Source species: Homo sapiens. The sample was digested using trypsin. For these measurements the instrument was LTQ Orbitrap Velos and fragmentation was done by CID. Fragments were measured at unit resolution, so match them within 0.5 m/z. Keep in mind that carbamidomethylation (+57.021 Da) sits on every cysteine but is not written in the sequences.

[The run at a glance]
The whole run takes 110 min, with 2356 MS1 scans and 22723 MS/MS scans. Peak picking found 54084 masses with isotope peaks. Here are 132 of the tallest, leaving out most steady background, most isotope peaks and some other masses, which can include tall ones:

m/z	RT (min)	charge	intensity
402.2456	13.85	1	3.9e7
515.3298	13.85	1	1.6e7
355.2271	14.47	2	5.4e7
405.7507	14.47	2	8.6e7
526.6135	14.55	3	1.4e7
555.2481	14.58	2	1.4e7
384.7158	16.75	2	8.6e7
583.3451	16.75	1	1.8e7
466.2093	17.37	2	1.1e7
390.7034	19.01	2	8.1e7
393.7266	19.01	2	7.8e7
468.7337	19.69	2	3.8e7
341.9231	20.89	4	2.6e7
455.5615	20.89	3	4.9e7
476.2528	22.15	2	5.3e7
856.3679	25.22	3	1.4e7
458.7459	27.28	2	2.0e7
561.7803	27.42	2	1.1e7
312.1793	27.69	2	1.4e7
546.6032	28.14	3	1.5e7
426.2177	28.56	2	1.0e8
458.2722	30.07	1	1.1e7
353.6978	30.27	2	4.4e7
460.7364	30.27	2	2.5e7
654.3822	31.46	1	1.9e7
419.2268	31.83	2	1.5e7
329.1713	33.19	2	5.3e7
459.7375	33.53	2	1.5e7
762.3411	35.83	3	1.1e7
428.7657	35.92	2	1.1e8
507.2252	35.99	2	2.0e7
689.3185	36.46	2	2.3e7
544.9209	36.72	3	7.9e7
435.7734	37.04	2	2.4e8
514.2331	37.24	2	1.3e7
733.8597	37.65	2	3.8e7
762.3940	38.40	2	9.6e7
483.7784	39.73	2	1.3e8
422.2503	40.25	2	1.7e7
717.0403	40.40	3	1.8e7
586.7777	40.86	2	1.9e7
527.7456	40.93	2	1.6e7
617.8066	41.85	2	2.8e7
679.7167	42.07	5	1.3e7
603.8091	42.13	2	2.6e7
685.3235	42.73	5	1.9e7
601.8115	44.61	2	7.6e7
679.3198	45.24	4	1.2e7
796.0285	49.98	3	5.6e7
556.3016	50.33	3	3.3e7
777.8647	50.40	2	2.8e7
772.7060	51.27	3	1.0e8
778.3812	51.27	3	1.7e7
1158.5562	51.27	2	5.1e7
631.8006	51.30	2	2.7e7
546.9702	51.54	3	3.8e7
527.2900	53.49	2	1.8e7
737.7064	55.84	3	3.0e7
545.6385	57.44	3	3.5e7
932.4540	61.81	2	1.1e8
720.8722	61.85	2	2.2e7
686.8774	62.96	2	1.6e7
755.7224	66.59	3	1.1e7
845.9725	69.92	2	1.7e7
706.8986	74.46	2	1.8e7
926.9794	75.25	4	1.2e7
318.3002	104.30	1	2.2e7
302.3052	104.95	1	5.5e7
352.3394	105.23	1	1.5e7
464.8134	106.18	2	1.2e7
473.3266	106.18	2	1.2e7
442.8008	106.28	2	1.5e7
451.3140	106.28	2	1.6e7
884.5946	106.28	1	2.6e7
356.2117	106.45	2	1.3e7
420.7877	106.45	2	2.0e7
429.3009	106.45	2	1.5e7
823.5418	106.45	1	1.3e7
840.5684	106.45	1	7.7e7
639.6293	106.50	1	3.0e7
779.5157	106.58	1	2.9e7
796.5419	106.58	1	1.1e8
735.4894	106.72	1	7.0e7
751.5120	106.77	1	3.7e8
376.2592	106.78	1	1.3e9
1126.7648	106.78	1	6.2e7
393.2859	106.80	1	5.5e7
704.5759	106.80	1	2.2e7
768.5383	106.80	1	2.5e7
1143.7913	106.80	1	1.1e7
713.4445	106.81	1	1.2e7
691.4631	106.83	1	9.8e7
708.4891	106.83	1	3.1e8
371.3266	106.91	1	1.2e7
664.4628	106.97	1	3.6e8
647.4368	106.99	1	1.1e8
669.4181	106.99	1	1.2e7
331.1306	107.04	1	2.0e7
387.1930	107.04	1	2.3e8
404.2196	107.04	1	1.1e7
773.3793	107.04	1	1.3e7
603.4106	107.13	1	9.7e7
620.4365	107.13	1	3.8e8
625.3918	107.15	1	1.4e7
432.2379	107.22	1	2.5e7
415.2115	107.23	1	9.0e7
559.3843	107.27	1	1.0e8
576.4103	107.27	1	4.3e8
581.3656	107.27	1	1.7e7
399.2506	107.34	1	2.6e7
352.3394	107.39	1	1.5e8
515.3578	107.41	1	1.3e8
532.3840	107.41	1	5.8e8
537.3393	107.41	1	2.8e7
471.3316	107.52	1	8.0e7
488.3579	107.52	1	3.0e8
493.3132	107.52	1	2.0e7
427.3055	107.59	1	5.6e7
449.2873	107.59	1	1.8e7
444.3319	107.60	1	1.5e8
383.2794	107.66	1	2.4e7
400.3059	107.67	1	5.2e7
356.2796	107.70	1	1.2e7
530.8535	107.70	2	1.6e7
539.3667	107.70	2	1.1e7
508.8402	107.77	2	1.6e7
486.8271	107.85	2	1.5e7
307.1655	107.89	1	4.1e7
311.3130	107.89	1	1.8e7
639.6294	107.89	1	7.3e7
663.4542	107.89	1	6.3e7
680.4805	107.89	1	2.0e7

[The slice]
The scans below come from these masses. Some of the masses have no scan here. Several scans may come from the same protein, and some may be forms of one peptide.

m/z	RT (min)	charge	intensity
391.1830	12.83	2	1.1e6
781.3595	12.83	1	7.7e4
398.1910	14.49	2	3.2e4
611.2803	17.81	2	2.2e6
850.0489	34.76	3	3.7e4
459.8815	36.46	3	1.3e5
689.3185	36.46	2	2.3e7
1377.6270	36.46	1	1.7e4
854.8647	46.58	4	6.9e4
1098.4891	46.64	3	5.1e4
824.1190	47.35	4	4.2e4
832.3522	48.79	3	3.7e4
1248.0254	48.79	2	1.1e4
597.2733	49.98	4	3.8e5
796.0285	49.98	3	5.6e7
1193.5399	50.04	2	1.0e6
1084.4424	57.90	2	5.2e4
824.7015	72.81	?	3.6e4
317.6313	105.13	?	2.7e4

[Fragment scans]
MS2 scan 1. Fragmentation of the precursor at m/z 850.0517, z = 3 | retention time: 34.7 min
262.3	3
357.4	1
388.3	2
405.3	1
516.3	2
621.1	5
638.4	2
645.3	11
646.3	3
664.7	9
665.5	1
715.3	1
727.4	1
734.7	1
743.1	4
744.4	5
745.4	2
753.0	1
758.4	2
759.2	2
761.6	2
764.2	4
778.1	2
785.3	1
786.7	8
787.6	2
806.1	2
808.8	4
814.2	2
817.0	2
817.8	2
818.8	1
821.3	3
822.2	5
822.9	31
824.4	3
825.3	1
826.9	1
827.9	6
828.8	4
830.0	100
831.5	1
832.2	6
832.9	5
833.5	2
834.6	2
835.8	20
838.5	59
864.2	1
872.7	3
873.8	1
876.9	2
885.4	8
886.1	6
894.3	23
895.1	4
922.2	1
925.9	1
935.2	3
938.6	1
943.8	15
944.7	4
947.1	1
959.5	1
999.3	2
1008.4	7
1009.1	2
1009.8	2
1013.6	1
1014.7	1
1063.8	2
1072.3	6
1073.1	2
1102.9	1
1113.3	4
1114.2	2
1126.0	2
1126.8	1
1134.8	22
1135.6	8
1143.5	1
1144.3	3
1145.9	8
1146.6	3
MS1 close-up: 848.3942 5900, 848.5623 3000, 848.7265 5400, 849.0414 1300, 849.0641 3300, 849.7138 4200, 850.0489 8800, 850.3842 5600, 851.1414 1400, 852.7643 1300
Sequence: unidentified

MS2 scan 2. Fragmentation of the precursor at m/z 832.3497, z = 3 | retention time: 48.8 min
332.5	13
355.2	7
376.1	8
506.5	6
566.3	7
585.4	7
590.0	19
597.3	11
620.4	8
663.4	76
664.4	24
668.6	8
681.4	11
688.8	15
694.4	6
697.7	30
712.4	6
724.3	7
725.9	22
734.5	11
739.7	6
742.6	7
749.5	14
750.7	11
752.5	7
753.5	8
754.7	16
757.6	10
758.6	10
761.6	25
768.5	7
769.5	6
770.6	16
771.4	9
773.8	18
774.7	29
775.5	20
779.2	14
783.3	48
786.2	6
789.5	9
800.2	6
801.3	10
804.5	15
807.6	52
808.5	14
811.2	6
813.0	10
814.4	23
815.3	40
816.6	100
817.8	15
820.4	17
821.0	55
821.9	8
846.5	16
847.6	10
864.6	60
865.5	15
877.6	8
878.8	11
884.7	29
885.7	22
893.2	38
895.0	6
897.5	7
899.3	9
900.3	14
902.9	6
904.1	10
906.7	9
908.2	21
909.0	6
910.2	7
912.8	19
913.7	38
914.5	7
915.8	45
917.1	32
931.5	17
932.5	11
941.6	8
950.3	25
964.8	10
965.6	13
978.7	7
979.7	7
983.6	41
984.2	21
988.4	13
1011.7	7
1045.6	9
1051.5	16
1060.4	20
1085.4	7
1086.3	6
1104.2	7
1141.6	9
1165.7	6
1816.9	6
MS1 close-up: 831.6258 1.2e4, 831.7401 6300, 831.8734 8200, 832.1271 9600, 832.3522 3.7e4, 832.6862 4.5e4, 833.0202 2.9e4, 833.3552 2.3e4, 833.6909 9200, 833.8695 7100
Sequence: GFGDGYNGYGGGPGGGNFGGSPGYGGGR
Posterior probability: 0.99
From: Heterogeneous nuclear ribonucleoproteins A2/B1 (HNRNPA2B1, P22626)
Assigned peaks:
332.5	y7(2+)
376.1	y8(2+)
506.5	y11(2+)
566.3	y6
597.3	b6
663.4	y7
664.4	y7 M+1
694.4	b7-17
697.7	y16(2+)
725.9	y17(2+)
750.7	y8
754.7	y18(2+)
768.5	b8
783.3	y19(2+)
789.5	y9-18
807.6	y9
808.5	y9 M+1
816.6	b18(2+)
846.5	y10-18
847.6	y10-18 M+1
864.6	y10 or y20(2+)
893.2	y21(2+)
908.2	b21-18(2+)
917.1	b21(2+)
931.5	b9
932.5	b9 M+1
950.3	y22(2+)
965.6	b22(2+)
988.4	b10
1011.7	y11
1045.6	b11
1060.4	y24(2+)
1085.4	b12-17
1086.3	b12-17 M+1
1104.2	b25(2+)
1165.7	y13-17

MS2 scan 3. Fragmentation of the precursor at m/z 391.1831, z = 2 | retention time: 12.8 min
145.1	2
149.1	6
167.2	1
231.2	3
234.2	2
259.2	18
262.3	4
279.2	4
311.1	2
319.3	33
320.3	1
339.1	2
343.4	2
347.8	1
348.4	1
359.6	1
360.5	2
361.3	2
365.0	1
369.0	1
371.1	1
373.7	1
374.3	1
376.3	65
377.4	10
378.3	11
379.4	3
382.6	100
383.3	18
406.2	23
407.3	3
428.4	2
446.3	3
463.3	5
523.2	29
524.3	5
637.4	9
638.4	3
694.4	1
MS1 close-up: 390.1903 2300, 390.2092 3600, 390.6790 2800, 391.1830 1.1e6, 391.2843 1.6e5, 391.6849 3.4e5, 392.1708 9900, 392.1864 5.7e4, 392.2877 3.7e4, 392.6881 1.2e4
Sequence: SGNFGGSR
Posterior probability: 0.99
From: Heterogeneous nuclear ribonucleoproteins A2/B1 (HNRNPA2B1, P22626)
Assigned peaks:
145.1	b2
231.2	a3
259.2	b3
262.3	y2
319.3	y3
376.3	y4
377.4	y4 M+1
378.3	a4
382.6	prec-18(2+)
406.2	b4
407.3	b4 M+1
446.3	b5-17
463.3	b5
523.2	y5
524.3	y5 M+1
637.4	y6
638.4	y6 M+1

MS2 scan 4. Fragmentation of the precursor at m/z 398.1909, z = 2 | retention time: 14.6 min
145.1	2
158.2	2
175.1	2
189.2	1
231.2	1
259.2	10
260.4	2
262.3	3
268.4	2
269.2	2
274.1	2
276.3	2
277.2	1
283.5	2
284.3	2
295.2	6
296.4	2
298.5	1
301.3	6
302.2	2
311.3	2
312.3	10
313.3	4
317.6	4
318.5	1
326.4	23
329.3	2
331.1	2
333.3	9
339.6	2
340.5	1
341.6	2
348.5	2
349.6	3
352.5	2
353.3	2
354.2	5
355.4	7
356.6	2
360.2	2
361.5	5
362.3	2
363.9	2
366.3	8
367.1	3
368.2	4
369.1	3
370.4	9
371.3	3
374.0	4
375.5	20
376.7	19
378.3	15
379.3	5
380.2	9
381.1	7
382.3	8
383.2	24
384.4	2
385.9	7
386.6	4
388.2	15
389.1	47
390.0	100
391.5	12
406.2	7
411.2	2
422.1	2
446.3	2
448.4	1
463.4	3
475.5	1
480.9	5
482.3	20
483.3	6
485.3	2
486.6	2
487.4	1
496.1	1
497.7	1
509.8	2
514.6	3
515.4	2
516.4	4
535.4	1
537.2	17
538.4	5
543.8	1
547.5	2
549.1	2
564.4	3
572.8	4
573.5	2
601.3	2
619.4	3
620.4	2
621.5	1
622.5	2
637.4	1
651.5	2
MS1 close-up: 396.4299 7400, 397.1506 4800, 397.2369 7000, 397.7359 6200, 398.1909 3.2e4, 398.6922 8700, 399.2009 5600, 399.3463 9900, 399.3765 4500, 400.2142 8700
Relative to scan 3, the neutral mass is about 14.02 Da heavier. Shared peaks include scan 3's b2, b3, b4 and b5. Moved by the same mass: that scan's y2 to 276.3, y3 to 333.3, y5 to 537.2, y6 to 651.5.
Sequence: SGNFGGSR[+14.0157]
Posterior probability: 0.99
From: Heterogeneous nuclear ribonucleoproteins A2/B1 (HNRNPA2B1, P22626)
Assigned peaks:
145.1	b2
259.2	b3
276.3	y2
326.4	y6(2+)
333.3	y3
388.2	b4-18
389.1	prec-18(2+)
406.2	b4
463.4	b5
537.2	y5
538.4	y5 M+1
651.5	y6

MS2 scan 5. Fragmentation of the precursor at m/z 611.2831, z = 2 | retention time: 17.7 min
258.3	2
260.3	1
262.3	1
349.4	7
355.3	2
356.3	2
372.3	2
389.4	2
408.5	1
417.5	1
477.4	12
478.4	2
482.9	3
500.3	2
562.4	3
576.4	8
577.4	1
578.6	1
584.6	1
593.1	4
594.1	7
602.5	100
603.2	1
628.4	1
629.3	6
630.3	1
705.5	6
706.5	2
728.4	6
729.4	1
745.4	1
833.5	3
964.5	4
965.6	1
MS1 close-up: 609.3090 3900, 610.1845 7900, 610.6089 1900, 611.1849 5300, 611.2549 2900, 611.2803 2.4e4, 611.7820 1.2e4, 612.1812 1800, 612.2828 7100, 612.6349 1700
Sequence: QEMQEVQSSR
Posterior probability: 0.99
From: Heterogeneous nuclear ribonucleoproteins A2/B1 (HNRNPA2B1, P22626)
Assigned peaks:
349.4	y3
372.3	b3-17
389.4	b3
477.4	y4
478.4	y4 M+1
482.9	y8(2+)
500.3	b4-17
576.4	y5
577.4	y5 M+1
602.5	prec-18(2+)
629.3	b5-17
630.3	b5-17 M+1
705.5	y6
706.5	y6 M+1
728.4	b6-17
729.4	b6-17 M+1
745.4	b6
833.5	y7
964.5	y8
965.6	y8 M+1

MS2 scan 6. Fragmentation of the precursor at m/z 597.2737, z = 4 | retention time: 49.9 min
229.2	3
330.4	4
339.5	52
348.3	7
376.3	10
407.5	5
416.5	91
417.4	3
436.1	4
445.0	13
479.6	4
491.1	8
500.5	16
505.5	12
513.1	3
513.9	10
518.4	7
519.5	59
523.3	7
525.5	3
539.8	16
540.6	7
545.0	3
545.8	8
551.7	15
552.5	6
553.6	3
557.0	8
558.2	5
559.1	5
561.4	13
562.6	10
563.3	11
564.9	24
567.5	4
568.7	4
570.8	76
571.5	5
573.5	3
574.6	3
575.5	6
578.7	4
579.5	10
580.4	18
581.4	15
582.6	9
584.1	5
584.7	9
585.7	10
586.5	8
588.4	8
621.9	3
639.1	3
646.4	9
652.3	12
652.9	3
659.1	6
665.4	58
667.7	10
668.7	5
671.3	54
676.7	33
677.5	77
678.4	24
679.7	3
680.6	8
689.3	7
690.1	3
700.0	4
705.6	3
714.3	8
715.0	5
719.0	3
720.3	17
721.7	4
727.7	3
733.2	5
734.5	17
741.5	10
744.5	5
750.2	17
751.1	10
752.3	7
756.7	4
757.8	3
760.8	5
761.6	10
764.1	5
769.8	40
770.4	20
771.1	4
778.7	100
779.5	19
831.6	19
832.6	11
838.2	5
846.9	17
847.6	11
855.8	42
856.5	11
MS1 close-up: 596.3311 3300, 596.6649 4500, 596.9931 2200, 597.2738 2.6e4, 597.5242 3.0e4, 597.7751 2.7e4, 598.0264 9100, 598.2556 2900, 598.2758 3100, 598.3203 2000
Sequence: GGNFGFGDSR[+14.0157]GGGGNFGPGPGSNFR
Posterior probability: 0.99
From: Heterogeneous nuclear ribonucleoproteins A2/B1 (HNRNPA2B1, P22626)
Assigned peaks:
229.2	b3
339.5	y6(2+)
376.3	b4
416.5	y8(2+)
445.0	y9(2+)
505.5	b10(2+) or y4-18
523.3	y4
563.3	b6-17 or y5-17
580.4	y5 or b6
671.3	y21(3+)
676.7	b15(2+)
677.5	y6
678.4	y6 M+1
720.3	y22(3+)
734.5	y7
750.2	b16(2+)
778.7	b17(2+)
831.6	y8
832.6	y8 M+1
855.8	b19(2+)

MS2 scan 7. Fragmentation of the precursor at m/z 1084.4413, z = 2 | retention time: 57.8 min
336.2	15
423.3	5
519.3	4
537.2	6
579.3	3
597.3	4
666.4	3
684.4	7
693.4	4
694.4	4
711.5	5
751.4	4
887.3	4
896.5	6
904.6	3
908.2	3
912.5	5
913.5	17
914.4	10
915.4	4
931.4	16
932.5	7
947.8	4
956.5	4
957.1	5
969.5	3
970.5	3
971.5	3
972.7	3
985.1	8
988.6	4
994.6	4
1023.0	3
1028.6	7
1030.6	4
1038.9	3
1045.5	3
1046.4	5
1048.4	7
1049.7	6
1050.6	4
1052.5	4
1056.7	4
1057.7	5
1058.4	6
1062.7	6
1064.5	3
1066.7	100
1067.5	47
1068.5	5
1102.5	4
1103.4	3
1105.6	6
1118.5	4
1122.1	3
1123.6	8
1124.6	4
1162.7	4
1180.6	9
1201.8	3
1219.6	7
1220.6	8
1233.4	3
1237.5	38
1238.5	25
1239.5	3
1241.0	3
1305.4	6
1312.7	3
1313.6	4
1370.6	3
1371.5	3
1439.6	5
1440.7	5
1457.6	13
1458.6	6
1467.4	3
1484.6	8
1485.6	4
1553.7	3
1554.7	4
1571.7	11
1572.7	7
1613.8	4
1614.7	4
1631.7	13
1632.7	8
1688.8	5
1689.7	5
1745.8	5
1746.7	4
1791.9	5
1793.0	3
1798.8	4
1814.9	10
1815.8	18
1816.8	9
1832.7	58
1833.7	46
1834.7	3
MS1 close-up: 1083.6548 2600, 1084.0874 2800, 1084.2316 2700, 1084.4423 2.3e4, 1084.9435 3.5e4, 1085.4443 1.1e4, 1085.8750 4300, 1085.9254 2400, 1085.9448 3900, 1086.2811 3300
Compared with scan 2, this peptide measures about 327.16 Da lighter. Shared peaks include that scan's b6, b9 and b11. Shifted by that mass: scan 2's y7 to 336.2 (y3 here), y8 to 423.3 (y4 here), y11 to 684.4 (y7 here).
Sequence: GFGDGYNGYGGGPGGGNFGGSPGY
Posterior probability: 0.99
From: Heterogeneous nuclear ribonucleoproteins A2/B1 (HNRNPA2B1, P22626)
Assigned peaks:
336.2	y3
423.3	y4
519.3	y6-18
537.2	y6
579.3	b6-18
597.3	b6
666.4	y7-18
684.4	y7
693.4	b7-18
694.4	b7-17
751.4	b8-17
912.5	y10
913.5	b9-18
931.4	b9
932.5	b9 M+1
969.5	y11
1045.5	b11
1066.7	y12
1067.5	y12 M+1
1102.5	b12
1103.4	b12 M+1
1105.6	y13-18
1123.6	y13
1124.6	y13 M+1
1180.6	y14
1219.6	y15-18
1220.6	y15-17
1237.5	y15
1313.6	b15
1370.6	b16
1371.5	b16 M+1
1439.6	y17-18
1457.6	y17
1458.6	y17 M+1
1484.6	b17
1485.6	b17 M+1
1553.7	y18-18
1554.7	y18-17
1571.7	y18
1572.7	y18 M+1
1613.8	b18-18
1631.7	b18
1632.7	b18 M+1
1688.8	b19
1689.7	b19 M+1
1745.8	b20
1746.7	b20 M+1
1815.8	b21-17
1816.8	b21-17 M+1
1832.7	b21
1833.7	b21 M+1

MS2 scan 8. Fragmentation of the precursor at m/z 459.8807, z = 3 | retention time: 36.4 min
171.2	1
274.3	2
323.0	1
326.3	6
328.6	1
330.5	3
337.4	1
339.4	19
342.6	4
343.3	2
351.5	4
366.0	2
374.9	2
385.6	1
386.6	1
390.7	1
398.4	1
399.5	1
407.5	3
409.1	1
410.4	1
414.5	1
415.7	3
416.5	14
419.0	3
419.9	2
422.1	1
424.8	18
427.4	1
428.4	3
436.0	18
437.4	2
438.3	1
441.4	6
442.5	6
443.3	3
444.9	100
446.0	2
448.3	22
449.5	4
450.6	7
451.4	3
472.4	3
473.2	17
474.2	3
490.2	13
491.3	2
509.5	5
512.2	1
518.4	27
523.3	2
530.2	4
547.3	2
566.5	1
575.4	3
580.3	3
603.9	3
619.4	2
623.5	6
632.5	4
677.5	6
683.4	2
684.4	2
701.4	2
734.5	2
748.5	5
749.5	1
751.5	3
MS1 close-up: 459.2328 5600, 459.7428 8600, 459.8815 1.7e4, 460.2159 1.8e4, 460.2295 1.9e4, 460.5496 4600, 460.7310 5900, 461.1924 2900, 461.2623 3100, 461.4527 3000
Compared with scan 6, the neutral mass is about 1008.45 Da lighter. Recurring here: scan 6's y4, y6, y6(2+), y8(2+) and y9(2+).
Sequence: GGGGNFGPGPGSNFR
Posterior probability: 0.99
From: Heterogeneous nuclear ribonucleoproteins A2/B1 (HNRNPA2B1, P22626)
Assigned peaks:
339.4	y6(2+)
416.5	y8(2+)
436.0	y9-18(2+) or y3
444.9	y9(2+)
473.2	b6-17
474.2	b6-17 M+1
490.2	b6
491.3	b6 M+1
518.4	y10(2+)
523.3	y4
575.4	y11(2+)
580.3	y5
603.9	y12(2+)
632.5	y13(2+)
677.5	y6
701.4	b9

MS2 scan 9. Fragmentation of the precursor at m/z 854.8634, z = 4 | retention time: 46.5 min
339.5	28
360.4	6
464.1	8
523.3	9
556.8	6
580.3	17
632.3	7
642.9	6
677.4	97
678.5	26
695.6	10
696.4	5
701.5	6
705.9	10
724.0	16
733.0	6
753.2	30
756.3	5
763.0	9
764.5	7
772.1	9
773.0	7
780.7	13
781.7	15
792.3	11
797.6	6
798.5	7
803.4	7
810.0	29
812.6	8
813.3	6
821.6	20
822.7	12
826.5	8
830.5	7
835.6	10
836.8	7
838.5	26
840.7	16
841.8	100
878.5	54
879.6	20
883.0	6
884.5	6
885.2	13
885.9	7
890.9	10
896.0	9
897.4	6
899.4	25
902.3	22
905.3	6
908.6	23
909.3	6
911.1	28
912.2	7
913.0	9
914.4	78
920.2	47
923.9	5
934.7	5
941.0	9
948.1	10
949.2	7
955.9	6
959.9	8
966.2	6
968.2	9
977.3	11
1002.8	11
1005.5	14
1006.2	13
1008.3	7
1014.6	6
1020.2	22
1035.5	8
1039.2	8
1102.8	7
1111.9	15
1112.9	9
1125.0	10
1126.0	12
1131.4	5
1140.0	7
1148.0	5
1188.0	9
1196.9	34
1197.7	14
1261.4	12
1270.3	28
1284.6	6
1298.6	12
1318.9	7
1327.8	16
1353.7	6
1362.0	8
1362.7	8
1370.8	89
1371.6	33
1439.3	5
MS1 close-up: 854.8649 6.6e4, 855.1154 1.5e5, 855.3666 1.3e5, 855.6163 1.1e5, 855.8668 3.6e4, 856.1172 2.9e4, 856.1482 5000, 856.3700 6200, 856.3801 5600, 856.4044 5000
Sequence: GGSDGYGSGR[+14.0157]GFGDGYNGYGGGPGGGNFGGSPGYGGGR[+14.0157]
Posterior probability: 0.70
Could also be: none of these [0.30]
From: Heterogeneous nuclear ribonucleoproteins A2/B1 (HNRNPA2B1, P22626), if the peptide is right
Assigned peaks:
339.5	y7(2+)
360.4	y4
523.3	y5
580.3	y6
642.9	b14(2+)
677.4	y7
678.5	y7 M+1
733.0	y17(2+)
753.2	b16(2+)
764.5	y8
803.4	y9-18
810.0	b17(2+)
821.6	y9
822.7	y9 M+1
838.5	b18(2+)
878.5	y10
879.6	y10 M+1
908.6	b10
911.1	b19-18(2+)
920.2	b19(2+)
968.2	b21-18(2+)
977.3	b21(2+)
1005.5	b22(2+)
1196.9	b27(2+) or y13
1270.3	b28(2+)
1284.6	b14
1298.6	b29(2+)
1370.8	b31(2+)

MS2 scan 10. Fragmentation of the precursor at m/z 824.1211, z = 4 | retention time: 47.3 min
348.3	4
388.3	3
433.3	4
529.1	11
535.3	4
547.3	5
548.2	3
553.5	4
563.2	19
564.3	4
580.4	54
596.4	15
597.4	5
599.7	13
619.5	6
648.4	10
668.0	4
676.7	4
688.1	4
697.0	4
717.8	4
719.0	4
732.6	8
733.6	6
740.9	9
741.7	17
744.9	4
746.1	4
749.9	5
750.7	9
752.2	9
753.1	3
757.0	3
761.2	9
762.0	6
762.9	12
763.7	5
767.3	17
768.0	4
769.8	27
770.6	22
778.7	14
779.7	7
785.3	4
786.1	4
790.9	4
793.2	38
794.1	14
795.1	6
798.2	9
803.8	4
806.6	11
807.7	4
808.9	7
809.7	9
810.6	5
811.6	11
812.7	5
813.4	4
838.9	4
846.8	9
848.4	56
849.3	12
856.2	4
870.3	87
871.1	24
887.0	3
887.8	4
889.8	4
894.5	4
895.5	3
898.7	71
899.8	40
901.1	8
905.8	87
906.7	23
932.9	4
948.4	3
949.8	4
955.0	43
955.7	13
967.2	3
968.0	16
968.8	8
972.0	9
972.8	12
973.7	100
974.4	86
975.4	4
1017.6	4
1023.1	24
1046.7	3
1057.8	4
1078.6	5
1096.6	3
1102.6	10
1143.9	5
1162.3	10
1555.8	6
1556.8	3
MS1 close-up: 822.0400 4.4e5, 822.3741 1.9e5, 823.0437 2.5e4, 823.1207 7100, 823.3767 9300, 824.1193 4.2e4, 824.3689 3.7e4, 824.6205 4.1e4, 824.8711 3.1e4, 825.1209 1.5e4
Sequence: unknown

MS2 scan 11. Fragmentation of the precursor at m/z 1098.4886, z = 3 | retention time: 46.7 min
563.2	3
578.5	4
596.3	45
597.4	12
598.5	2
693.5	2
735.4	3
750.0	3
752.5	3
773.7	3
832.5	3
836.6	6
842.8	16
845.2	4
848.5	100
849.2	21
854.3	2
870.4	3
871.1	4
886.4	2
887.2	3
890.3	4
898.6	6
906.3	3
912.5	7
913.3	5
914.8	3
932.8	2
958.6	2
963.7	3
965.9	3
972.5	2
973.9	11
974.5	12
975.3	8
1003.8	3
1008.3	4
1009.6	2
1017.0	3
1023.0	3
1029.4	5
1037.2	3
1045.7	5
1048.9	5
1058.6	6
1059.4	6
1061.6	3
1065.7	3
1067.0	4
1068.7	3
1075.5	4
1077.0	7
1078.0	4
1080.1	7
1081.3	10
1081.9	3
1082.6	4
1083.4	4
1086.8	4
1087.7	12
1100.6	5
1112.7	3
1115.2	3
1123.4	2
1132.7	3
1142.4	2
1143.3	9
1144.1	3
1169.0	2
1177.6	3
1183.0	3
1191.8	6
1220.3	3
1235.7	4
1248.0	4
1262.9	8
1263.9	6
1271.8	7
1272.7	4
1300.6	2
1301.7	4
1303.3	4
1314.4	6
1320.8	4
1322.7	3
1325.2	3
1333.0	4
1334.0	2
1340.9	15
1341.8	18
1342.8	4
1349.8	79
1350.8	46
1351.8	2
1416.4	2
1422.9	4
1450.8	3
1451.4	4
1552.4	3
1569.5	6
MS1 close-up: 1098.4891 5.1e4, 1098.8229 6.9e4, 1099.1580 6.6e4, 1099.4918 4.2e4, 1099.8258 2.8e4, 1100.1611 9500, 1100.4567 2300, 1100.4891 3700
Sequence: GGNFGFGDSR[+14.0157]GGGGNFGPGPGSNFR[+14.0157]GGSDGYGSGR
Posterior probability: 0.35
Could also be: none of these [0.65]
From: Heterogeneous nuclear ribonucleoproteins A2/B1 (HNRNPA2B1, P22626), if the peptide is right
Assigned peaks:
596.3	y6
597.4	y6 M+1
848.5	y27(3+)
912.5	y10
913.3	y10 M+1
973.9	y31(3+) or b31(3+)
1009.6	b10
1082.6	y11
1123.4	b12
1143.3	y25(2+)
1262.9	y27-18(2+) or y27-17(2+)
1340.9	b29-18(2+) or b29-17(2+)
1349.8	b29(2+)

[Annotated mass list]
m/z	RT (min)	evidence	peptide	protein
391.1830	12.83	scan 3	SGNFGGSR	HNRNPA2B1
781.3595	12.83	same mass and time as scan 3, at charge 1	SGNFGGSR	HNRNPA2B1
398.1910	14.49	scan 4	SGNFGGSR[+14.0157]	HNRNPA2B1
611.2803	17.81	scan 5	QEMQEVQSSR	HNRNPA2B1
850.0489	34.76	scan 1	not assigned	-
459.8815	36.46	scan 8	GGGGNFGPGPGSNFR	HNRNPA2B1
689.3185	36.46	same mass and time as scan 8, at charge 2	GGGGNFGPGPGSNFR	HNRNPA2B1
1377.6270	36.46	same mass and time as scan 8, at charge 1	GGGGNFGPGPGSNFR	HNRNPA2B1
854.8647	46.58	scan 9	GGSDGYGSGR[+14.0157]GFGDGYNGYGGGPGGGNFGGSPGYGGGR[+14.0157] (uncertain)	HNRNPA2B1, if the peptide is right
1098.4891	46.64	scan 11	GGNFGFGDSR[+14.0157]GGGGNFGPGPGSNFR[+14.0157]GGSDGYGSGR (only a guess)	HNRNPA2B1, if the peptide is right
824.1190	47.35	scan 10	not assigned	-
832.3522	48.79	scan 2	GFGDGYNGYGGGPGGGNFGGSPGYGGGR	HNRNPA2B1
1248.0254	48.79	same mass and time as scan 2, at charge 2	GFGDGYNGYGGGPGGGNFGGSPGYGGGR	HNRNPA2B1
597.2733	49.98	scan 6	GGNFGFGDSR[+14.0157]GGGGNFGPGPGSNFR	HNRNPA2B1
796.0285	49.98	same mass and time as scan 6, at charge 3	GGNFGFGDSR[+14.0157]GGGGNFGPGPGSNFR	HNRNPA2B1
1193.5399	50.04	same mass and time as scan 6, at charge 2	GGNFGFGDSR[+14.0157]GGGGNFGPGPGSNFR	HNRNPA2B1
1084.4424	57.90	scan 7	GFGDGYNGYGGGPGGGNFGGSPGY	HNRNPA2B1
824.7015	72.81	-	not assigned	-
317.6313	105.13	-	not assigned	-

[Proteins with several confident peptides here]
- Scans 2, 3, 4, 5, 6, 7 and 8: 6 peptides of Heterogeneous nuclear ribonucleoproteins A2/B1 (HNRNPA2B1, P22626). These scans cover residues 191-200, 204-228, 239-266 and 318-325 of its 353 residues. Scans 9 and 11 may belong here too.